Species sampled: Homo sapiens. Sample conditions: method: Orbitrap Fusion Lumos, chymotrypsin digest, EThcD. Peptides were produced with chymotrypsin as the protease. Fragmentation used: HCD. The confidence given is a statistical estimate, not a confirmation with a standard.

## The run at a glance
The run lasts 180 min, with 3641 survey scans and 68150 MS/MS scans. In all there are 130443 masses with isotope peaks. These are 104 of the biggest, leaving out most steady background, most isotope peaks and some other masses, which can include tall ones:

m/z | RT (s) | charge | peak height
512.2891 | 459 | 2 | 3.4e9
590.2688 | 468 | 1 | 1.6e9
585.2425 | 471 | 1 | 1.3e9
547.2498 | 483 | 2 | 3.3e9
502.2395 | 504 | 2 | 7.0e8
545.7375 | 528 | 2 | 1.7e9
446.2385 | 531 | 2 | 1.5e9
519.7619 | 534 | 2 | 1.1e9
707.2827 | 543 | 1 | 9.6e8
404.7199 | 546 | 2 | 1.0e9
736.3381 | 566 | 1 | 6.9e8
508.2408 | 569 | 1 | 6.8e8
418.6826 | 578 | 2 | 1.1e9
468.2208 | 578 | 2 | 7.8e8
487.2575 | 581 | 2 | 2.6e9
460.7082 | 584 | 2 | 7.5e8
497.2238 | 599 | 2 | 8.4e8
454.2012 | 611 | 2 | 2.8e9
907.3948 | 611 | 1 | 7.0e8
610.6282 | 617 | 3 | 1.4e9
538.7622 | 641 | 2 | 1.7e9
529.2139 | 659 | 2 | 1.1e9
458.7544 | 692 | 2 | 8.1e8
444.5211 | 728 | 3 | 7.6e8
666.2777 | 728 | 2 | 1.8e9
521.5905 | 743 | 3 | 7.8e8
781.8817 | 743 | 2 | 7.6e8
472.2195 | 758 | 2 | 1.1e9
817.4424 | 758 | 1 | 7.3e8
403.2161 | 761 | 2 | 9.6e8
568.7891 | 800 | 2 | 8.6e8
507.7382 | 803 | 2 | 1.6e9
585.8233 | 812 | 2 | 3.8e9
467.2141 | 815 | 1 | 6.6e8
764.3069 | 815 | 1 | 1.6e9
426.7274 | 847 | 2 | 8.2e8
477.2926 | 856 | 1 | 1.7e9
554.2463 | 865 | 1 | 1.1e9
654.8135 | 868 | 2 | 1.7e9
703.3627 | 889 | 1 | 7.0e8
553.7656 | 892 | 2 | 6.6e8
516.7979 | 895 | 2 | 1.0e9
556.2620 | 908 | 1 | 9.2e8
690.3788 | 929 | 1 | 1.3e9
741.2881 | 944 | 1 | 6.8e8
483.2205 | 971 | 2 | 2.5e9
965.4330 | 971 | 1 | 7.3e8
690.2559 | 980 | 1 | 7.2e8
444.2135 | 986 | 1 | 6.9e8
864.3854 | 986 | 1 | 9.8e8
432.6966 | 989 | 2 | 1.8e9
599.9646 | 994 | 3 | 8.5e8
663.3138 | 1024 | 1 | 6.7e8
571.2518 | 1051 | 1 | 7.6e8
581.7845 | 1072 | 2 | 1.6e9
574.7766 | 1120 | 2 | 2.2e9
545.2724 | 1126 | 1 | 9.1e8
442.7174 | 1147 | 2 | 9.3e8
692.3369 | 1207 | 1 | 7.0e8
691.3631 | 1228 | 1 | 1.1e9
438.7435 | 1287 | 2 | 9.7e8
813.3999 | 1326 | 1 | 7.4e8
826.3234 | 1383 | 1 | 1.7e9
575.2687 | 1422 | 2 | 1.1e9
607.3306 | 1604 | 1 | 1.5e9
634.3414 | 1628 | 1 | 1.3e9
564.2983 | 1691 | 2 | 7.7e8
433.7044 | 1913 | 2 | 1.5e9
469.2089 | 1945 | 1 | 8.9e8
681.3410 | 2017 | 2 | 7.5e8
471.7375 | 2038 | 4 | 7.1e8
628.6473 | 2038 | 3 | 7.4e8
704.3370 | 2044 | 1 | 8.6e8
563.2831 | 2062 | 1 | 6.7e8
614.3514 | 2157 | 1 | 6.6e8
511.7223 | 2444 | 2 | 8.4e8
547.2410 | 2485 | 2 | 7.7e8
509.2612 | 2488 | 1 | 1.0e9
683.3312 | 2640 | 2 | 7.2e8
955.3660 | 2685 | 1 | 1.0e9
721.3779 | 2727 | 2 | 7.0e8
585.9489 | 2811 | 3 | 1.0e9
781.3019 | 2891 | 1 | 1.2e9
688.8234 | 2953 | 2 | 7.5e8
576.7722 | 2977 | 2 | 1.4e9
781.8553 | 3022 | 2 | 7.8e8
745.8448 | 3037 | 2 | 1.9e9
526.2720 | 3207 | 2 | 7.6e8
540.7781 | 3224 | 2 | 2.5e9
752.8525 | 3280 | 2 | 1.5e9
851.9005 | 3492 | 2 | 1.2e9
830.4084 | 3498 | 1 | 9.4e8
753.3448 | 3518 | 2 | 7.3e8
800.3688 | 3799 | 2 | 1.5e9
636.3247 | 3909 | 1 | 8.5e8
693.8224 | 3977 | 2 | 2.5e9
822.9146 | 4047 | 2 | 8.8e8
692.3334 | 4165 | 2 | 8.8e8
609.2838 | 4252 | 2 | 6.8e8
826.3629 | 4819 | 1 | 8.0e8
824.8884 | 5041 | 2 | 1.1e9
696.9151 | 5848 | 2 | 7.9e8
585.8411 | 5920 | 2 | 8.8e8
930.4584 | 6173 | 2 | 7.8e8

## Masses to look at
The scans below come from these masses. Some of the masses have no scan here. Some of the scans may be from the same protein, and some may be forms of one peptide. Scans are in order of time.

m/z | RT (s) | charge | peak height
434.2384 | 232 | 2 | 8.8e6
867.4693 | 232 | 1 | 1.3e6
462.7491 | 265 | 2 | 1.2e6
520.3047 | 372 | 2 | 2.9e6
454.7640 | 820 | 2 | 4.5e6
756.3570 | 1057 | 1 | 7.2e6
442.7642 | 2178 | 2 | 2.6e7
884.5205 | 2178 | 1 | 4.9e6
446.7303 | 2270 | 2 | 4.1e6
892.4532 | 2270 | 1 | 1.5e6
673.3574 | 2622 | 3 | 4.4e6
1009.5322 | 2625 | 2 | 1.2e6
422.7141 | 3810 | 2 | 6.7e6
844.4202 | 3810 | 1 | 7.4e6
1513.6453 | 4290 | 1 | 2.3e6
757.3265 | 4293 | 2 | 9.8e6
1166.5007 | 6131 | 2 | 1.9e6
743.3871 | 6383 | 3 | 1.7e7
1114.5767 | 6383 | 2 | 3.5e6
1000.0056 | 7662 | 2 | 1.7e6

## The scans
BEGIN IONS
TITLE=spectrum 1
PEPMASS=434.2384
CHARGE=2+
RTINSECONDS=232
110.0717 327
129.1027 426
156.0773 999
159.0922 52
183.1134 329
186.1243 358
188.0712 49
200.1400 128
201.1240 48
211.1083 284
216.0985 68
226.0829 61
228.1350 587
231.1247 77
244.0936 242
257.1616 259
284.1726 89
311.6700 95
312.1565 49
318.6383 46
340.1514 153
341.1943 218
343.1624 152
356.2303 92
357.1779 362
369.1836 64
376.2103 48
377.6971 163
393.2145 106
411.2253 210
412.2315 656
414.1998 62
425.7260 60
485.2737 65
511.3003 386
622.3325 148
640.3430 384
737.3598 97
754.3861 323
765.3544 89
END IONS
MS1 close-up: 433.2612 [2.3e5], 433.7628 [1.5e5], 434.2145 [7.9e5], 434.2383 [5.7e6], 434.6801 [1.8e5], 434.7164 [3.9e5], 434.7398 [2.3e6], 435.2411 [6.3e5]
Labelled peaks:
156.0773 → y1 +H
284.1726 → y2 +K
341.1943 → y3 +G
412.2315 → y4 +A
511.3003 → y5 +V
640.3430 → y6 +E
754.3861 → y7 +N
377.6971 → y7^2
228.1350 → b2 +LN
357.1779 → b3 +E
622.3325 → y6-H2O
311.6700 → y6-H2O^2
737.3598 → y7-NH3
369.1836 → y7-NH3^2
211.1083 → b2-NH3
340.1514 → b3-NH3
200.1400 → a2
425.7260 → precursor-NH3^2
186.1243 → int(GK)
216.0985 → int(NE-CO)
226.0829 → int(NE-H2O)
244.0936 → int(NE)
257.1616 → int(AGK)
343.1624 → int(NEV)
356.2303 → int(VAGK)
414.1998 → int(NEVA)
110.0717 → immonium H
Putative IDs:
- LNEVAGKH - near certain
Protein: Argininosuccinate synthase (ASS1, P00966)

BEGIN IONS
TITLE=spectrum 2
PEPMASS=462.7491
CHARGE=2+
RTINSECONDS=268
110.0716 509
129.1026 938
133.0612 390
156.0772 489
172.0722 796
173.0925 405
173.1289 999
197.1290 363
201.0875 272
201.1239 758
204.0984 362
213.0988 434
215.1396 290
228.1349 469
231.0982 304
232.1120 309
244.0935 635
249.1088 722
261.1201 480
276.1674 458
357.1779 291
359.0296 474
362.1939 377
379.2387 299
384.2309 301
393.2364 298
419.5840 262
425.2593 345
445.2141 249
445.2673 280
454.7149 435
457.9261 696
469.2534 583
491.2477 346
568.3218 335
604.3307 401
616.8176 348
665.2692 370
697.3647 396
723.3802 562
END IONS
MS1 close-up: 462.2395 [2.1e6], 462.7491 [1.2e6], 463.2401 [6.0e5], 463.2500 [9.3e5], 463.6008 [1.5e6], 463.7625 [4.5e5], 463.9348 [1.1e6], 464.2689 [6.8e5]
Compared with scan 1, this peptide measures about 57.02 Da heavier. Shared peaks include that scan's b2 and b3. Shifted by that mass: that scan's y1 to 213.0988 (y2 here), y4 to 469.2534 (y5 here), y5 to 568.3218 (y6 here), y6 to 697.3647 (y7 here).
Labelled peaks:
213.0988 → y2 +HG
469.2534 → y5 +AGK
568.3218 → y6 +V
697.3647 → y7 +E
228.1349 → b2 +LN
357.1779 → b3 +E
110.0716 → immonium H
Putative IDs:
- LNEVAGKHG - near certain
Protein: Argininosuccinate synthase (ASS1, P00966)

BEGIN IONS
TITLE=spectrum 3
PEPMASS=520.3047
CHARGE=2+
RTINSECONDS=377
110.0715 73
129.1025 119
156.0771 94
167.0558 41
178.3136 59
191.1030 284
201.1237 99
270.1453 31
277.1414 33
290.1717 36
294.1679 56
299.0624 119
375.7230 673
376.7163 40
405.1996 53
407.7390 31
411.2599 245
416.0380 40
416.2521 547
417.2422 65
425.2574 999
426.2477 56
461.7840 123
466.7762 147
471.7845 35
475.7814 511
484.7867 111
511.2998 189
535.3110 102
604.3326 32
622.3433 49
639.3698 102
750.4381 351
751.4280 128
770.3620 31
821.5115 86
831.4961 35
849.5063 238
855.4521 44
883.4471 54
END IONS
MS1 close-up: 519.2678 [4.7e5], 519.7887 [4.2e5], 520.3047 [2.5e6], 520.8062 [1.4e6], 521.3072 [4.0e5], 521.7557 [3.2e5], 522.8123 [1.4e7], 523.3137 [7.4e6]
Labelled peaks:
191.1030 → y2 +TA
290.1717 → y3 +V
294.1679 → b2 +HR
535.3110 → b4 +LQ
622.3433 → b5 +S
750.4381 → b6 +K
375.7230 → b6^2
849.5063 → b7 +V
425.2574 → b7^2
475.7814 → b8^2 +T
201.1237 → y4-NH3^2
277.1414 → b2-NH3
604.3326 → b5-H2O
831.4961 → b7-H2O
416.2521 → b7-H2O^2
466.7762 → b8-H2O^2
821.5115 → a7
511.2998 → precursor-H2O^2
110.0715 → immonium H
Putative IDs:
- HRLQSKVTA - near certain
Protein: Argininosuccinate synthase (ASS1, P00966)

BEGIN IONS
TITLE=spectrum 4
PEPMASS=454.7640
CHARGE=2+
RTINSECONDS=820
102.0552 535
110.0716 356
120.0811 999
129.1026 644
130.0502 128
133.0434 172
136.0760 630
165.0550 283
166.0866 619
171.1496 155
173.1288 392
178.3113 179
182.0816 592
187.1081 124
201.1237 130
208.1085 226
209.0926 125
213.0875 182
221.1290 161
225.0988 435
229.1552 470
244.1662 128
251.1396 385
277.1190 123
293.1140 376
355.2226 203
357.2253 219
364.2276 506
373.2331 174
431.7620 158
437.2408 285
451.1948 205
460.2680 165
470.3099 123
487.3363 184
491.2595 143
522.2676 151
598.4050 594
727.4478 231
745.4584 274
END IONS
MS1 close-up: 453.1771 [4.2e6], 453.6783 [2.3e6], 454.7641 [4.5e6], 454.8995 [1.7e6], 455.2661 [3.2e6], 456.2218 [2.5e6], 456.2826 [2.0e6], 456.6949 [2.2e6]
Labelled peaks:
182.0816 → y1 +Y
201.1237 → b2 +SL
357.2253 → b3 +R
470.3099 → b4 +L
598.4050 → b5 +K
727.4478 → b6 +E
364.2276 → b6^2
293.1140 → y2-H2O
355.2226 → b6-H2O^2
173.1288 → a2
102.0552 → immonium E
136.0760 → immonium Y
Putative IDs:
- SLRLKEY - near certain
Protein: Argininosuccinate synthase (ASS1, P00966)

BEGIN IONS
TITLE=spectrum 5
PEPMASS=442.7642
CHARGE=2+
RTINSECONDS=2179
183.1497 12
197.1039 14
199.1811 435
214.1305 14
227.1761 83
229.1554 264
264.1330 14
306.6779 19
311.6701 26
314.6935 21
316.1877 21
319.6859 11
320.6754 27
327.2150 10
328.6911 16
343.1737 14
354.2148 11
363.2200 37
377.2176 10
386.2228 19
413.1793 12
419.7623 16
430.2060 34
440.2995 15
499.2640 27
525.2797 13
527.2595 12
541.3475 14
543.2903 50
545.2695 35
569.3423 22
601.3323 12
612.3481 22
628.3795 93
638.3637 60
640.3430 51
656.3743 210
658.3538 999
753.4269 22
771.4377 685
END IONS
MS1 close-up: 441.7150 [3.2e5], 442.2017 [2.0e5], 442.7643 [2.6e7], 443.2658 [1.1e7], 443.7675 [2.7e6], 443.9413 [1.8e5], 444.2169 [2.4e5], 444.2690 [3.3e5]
Labelled peaks:
229.1554 → y2 +PL
316.1877 → y3 +S
601.3323 → y5 +RE
658.3538 → y6 +G
771.4377 → y7 +L
386.2228 → y7^2
227.1761 → b2 +IL
440.2995 → b4 +GR
569.3423 → b5 +E
656.3743 → b6 +S
328.6911 → b6^2
753.4269 → b7 +P
377.2176 → b7^2
640.3430 → y6-H2O
320.6754 → y6-H2O^2
638.3637 → b6-H2O
319.6859 → b6-H2O^2
199.1811 → a2
541.3475 → a5
628.3795 → a6
214.1305 → int(GR)
327.2150 → int(LGR)
343.1737 → int(GRE)
430.2060 → int(GRES)
Putative IDs:
- ILGRESPL - near certain
Protein: Argininosuccinate synthase (ASS1, P00966)

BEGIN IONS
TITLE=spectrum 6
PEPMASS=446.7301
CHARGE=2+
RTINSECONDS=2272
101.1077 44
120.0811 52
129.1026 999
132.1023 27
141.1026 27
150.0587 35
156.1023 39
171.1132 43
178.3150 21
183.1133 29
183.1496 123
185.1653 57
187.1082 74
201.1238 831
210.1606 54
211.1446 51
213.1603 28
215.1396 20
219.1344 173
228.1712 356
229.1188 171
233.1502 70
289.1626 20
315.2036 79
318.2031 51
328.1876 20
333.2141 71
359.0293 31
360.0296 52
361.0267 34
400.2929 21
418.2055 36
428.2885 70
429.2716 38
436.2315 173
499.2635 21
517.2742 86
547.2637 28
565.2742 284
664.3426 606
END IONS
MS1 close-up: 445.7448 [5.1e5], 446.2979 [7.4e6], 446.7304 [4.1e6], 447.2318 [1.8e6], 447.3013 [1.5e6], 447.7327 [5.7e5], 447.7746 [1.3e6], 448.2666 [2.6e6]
Labelled peaks:
436.2315 → y3 +NRF
565.2742 → y4 +E
664.3426 → y5 +V
229.1188 → b2 +DI
328.1876 → b3 +V
547.2637 → y4-H2O
201.1238 → a2
185.1653 → int(IV-CO)
213.1603 → int(IV)
499.2635 → int(VENR)
120.0811 → immonium F
Putative IDs:
- DIVENRF - very likely
Protein: Argininosuccinate synthase (ASS1, P00966)

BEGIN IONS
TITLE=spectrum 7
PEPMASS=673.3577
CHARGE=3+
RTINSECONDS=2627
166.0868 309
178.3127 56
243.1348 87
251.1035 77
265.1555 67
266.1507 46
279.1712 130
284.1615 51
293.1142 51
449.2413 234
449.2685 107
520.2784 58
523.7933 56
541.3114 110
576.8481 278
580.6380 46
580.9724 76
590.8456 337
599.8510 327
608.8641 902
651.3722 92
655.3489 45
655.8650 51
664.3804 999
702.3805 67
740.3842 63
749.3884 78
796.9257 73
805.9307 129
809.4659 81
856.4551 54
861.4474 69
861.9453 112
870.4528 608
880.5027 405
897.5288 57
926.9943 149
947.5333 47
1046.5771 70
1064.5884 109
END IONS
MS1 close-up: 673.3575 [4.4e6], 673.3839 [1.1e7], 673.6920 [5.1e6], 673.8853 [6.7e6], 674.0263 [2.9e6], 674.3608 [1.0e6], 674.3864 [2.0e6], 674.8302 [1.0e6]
Labelled peaks:
166.0868 → y1 +F
279.1712 → y2 +L
655.3489 → b12^2
749.3884 → b14^2 +TS
805.9307 → b15^2 +L
870.4528 → b16^2 +E
926.9943 → b17^2 +L
740.3842 → b14-H2O^2
796.9257 → b15-H2O^2
861.4474 → b16-H2O^2
861.9453 → b16-NH3^2
Putative IDs:
- KVTNVKDGTTHQTSLELF - very likely
Protein: Argininosuccinate synthase (ASS1, P00966)

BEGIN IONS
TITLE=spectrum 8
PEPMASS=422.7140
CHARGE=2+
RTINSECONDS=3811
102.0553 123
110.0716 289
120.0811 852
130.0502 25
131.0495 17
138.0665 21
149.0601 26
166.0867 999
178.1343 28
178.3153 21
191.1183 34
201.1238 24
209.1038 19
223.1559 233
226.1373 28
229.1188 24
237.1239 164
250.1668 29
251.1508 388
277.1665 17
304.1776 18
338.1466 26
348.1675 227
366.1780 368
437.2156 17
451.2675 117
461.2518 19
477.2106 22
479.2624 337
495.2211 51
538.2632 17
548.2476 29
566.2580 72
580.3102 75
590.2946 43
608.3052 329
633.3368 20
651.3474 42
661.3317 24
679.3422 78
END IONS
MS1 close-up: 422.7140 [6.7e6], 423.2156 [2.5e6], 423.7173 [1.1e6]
Labelled peaks:
166.0867 → y1 +F
237.1239 → y2 +A
251.1508 → b2 +HL
366.1780 → b3 +D
479.2624 → b4 +I
608.3052 → b5 +E
679.3422 → b6 +A
348.1675 → b3-H2O
461.2518 → b4-H2O
590.2946 → b5-H2O
661.3317 → b6-H2O
223.1559 → a2
451.2675 → a4
580.3102 → a5
651.3474 → a6
201.1238 → int(LD-CO)
229.1188 → int(LD)
102.0553 → immonium E
110.0716 → immonium H
120.0811 → immonium F
Putative IDs:
- HLDIEAF - near certain
Protein: Argininosuccinate synthase (ASS1, P00966)

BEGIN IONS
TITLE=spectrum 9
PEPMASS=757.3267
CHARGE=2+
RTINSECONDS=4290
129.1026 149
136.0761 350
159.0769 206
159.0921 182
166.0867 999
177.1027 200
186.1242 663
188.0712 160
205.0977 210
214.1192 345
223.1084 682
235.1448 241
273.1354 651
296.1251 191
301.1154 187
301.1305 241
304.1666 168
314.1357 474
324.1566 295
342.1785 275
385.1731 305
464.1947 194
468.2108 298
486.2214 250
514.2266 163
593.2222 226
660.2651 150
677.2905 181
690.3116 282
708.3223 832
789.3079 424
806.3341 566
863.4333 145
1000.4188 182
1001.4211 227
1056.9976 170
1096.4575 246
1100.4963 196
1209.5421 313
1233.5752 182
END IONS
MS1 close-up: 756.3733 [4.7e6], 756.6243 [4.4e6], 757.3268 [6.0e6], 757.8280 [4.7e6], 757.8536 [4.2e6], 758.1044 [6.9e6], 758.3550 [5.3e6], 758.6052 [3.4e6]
Labelled peaks:
166.0867 → y1 +F
223.1084 → y2 +G
324.1566 → y3 +T
708.3223 → y7
214.1192 → b2 +NV
342.1785 → b3 +Q
514.2266 → b5 +GD
677.2905 → b6 +Y
806.3341 → b7 +E
205.0977 → y2-H2O
690.3116 → y7-H2O
660.2651 → b6-NH3
789.3079 → b7-NH3
186.1242 → a2
159.0769 → int(TG)
296.1251 → int(PTD-H2O)
301.1154 → int(QGD)
314.1357 → int(PTD)
385.1731 → int(PTDA)
486.2214 → int(PTDAT)
136.0761 → immonium Y
Putative IDs:
- NVQGDYEPTDATGF - near certain
Protein: Argininosuccinate synthase (ASS1, P00966)

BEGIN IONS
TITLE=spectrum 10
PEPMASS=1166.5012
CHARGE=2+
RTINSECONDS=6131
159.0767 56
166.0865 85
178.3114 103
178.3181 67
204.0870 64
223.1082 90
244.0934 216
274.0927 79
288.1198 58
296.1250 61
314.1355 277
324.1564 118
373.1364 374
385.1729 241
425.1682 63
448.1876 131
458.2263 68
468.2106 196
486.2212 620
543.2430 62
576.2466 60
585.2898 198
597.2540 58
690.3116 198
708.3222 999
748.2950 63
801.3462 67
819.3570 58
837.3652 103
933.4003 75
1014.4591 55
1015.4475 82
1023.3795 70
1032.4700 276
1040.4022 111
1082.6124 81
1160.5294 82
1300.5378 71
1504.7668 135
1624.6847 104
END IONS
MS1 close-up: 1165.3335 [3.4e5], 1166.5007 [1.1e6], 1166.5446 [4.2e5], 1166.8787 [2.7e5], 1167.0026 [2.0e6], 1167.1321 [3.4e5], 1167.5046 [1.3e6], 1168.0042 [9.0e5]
Against scan 9, the neutral mass is about 818.35 Da heavier. The peaks in common include that scan's y1, y2, y3 and y7. Shifted by that mass: scan 9's b2 to 1032.4700 (b9 here), b3 to 1160.5294 (b10 here), b7 to 1624.6847 (b14 here).
Labelled peaks:
166.0865 → y1 +F
223.1082 → y2 +G
324.1564 → y3 +T
708.3222 → y7
837.3652 → y8 +E
1300.5378 → y12
244.0934 → b2 +NE
373.1364 → b3 +E
486.2212 → b4 +L
585.2898 → b5 +V
819.3570 → b7 +SM(+15.99)
933.4003 → b8 +N
1032.4700 → b9 +V
1160.5294 → b10 +Q
1624.6847 → b14
690.3116 → y7-H2O
468.2106 → b4-H2O
801.3462 → b7-H2O
1014.4591 → b9-H2O
1015.4475 → b9-NH3
458.2263 → a4
159.0767 → int(TG)
288.1198 → int(TDA)
296.1250 → int(PTD-H2O)
314.1355 → int(PTD)
385.1729 → int(PTDA)
448.1876 → int(VSM(+15.99)N)
543.2430 → int(PTDATG)
Putative IDs:
- NEELVSM(+15.99)NVQGDYEPTDATGF - near certain
Protein: Argininosuccinate synthase (ASS1, P00966)

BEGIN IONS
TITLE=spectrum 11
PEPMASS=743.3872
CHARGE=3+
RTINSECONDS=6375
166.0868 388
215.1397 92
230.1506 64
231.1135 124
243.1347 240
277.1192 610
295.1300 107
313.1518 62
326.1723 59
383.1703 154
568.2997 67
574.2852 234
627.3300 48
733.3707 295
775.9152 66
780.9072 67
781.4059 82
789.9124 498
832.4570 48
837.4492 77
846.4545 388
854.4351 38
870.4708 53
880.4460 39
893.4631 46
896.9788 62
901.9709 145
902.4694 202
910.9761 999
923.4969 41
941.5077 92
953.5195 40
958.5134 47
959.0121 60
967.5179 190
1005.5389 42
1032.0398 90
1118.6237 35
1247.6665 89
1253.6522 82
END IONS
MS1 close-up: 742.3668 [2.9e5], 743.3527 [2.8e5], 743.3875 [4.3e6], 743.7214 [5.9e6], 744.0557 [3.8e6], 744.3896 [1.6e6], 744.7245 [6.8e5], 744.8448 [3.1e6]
Labelled peaks:
166.0868 → y1 +F
295.1300 → y2 +E
230.1506 → b2 +TK
574.2852 → b5 +TQD
870.4708 → b8 +PAK
941.5077 → b9 +A
1253.6522 → b12 +PNT
627.3300 → b12^2
733.3707 → b14^2 +PD
789.9124 → b15^2 +I
846.4545 → b16^2 +L
910.9761 → b17^2 +E
967.5179 → b18^2 +I
1032.0398 → b19^2 +E
277.1192 → y2-H2O
923.4969 → b9-H2O
780.9072 → b15-H2O^2
781.4059 → b15-NH3^2
837.4492 → b16-H2O^2
901.9709 → b17-H2O^2
902.4694 → b17-NH3^2
958.5134 → b18-H2O^2
959.0121 → b18-NH3^2
215.1397 → int(LE-CO)
243.1347 → int(LE)
313.1518 → int(PNT)
326.1723 → int(PDI)
568.2997 → int(PDILE)
Putative IDs:
- TKTQDPAKAPNTPDILEIEF - near certain
Protein: Argininosuccinate synthase (ASS1, P00966)

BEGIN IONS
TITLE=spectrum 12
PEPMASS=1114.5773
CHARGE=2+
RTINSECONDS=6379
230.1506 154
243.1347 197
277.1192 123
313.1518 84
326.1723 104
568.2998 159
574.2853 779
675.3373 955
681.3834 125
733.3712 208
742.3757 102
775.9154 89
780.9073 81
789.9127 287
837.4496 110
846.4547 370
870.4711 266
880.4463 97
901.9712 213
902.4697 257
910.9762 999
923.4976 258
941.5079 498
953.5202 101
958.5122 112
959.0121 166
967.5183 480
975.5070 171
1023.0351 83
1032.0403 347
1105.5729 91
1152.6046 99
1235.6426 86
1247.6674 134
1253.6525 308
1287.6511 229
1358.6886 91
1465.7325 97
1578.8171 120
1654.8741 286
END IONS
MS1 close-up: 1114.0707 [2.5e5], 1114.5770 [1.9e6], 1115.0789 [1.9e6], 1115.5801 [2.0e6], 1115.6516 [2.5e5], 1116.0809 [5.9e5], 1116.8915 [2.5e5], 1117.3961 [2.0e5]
The same neutral mass as scan 11, at another charge and at about the same time. The peaks in common include scan 11's b9, b12, b14^2, b15^2, b16^2, b17^2, b18^2 and b19^2.
Labelled peaks:
975.5070 → y8
1287.6511 → y11 +PNT
1358.6886 → y12 +A
1654.8741 → y15 +PAK
230.1506 → b2 +TK
574.2853 → b5 +TQD
742.3757 → b7 +PA
870.4711 → b8 +K
941.5079 → b9 +A
1152.6046 → b11 +PN
1253.6525 → b12 +T
1465.7325 → b14 +PD
733.3712 → b14^2
1578.8171 → b15 +I
789.9127 → b15^2
846.4547 → b16^2 +L
910.9762 → b17^2 +E
967.5183 → b18^2 +I
1032.0403 → b19^2 +E
277.1192 → y2-H2O
923.4976 → b9-H2O
1235.6426 → b12-H2O
780.9073 → b15-H2O^2
837.4496 → b16-H2O^2
901.9712 → b17-H2O^2
902.4697 → b17-NH3^2
958.5122 → b18-H2O^2
959.0121 → b18-NH3^2
1023.0351 → b19-H2O^2
1105.5729 → precursor-H2O^2
243.1347 → int(LE)
313.1518 → int(PNT)
326.1723 → int(PDI)
568.2998 → int(PDILE)
681.3834 → int(PDILEI)
Putative IDs:
- TKTQDPAKAPNTPDILEIEF - near certain
Protein: Argininosuccinate synthase (ASS1, P00966)

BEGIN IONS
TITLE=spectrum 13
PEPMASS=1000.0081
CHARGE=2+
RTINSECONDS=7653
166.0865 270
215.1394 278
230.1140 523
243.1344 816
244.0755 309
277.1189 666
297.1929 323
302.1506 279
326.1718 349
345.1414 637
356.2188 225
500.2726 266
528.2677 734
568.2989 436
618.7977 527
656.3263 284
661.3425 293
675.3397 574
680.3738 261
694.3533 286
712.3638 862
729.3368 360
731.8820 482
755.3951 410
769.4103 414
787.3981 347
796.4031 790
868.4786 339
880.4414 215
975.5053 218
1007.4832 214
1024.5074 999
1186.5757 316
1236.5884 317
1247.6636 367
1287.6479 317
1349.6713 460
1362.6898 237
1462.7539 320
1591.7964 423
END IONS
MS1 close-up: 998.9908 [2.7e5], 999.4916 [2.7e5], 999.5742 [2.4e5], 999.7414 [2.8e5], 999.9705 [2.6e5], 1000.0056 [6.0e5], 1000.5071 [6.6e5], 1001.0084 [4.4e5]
Against scan 11, this peptide measures about 229.14 Da lighter. Shared peaks include that scan's y1. Moved by the same mass, divided by the ion's charge: that scan's b5 to 345.1414 (b3 here), b9 to 712.3638 (b7 here), b12 to 1024.5074 (b10 here), b14^2 to 618.7977 (b12^2 here), b15^2 to 675.3397 (b13^2 here).
Labelled peaks:
166.0865 → y1 +F
975.5053 → y8
1287.6479 → y11 +PNT
230.1140 → b2 +TQ
345.1414 → b3 +D
712.3638 → b7
1024.5074 → b10 +PNT
1236.5884 → b12 +PD
618.7977 → b12^2
1349.6713 → b13 +I
675.3397 → b13^2
1462.7539 → b14 +L
731.8820 → b14^2
1591.7964 → b15 +E
796.4031 → b15^2
277.1189 → y2-H2O
694.3533 → b7-H2O
1007.4832 → b10-NH3
787.3981 → b15-H2O^2
215.1394 → int(LE-CO)
243.1344 → int(LE)
297.1929 → int(PAK)
326.1718 → int(PDI)
356.2188 → int(ILE)
568.2989 → int(PDILE)
Putative IDs:
- TQDPAKAPNTPDILEIEF - near certain
Protein: Argininosuccinate synthase (ASS1, P00966)

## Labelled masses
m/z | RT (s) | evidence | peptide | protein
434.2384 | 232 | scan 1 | LNEVAGKH | ASS1
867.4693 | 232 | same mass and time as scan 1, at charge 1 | LNEVAGKH | ASS1
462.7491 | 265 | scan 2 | LNEVAGKHG | ASS1
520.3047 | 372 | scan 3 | HRLQSKVTA | ASS1
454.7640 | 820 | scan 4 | SLRLKEY | ASS1
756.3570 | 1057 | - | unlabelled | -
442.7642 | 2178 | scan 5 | ILGRESPL | ASS1
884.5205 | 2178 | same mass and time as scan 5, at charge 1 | ILGRESPL | ASS1
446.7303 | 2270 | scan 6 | DIVENRF | ASS1
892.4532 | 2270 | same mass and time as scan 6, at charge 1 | DIVENRF | ASS1
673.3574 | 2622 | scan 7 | KVTNVKDGTTHQTSLELF | ASS1
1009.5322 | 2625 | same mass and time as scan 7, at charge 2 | KVTNVKDGTTHQTSLELF | ASS1
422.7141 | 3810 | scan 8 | HLDIEAF | ASS1
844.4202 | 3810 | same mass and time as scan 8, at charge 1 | HLDIEAF | ASS1
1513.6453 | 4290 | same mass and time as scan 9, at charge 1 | NVQGDYEPTDATGF | ASS1
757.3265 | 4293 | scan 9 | NVQGDYEPTDATGF | ASS1
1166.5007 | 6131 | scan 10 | NEELVSM(+15.99)NVQGDYEPTDATGF | ASS1
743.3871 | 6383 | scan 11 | TKTQDPAKAPNTPDILEIEF | ASS1
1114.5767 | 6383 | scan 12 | TKTQDPAKAPNTPDILEIEF | ASS1
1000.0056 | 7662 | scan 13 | TQDPAKAPNTPDILEIEF | ASS1

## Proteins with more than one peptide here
- Scans 1, 2, 3, 4, 5, 6, 7, 8, 9, 10, 11, 12 and 13: 12 peptides of Argininosuccinate synthase (ASS1, P00966). These scans cover residues 208-227, 234-251, 254-262, 267-273, 294-300, 360-367, 371-391 and 396-411 of its 412 residues.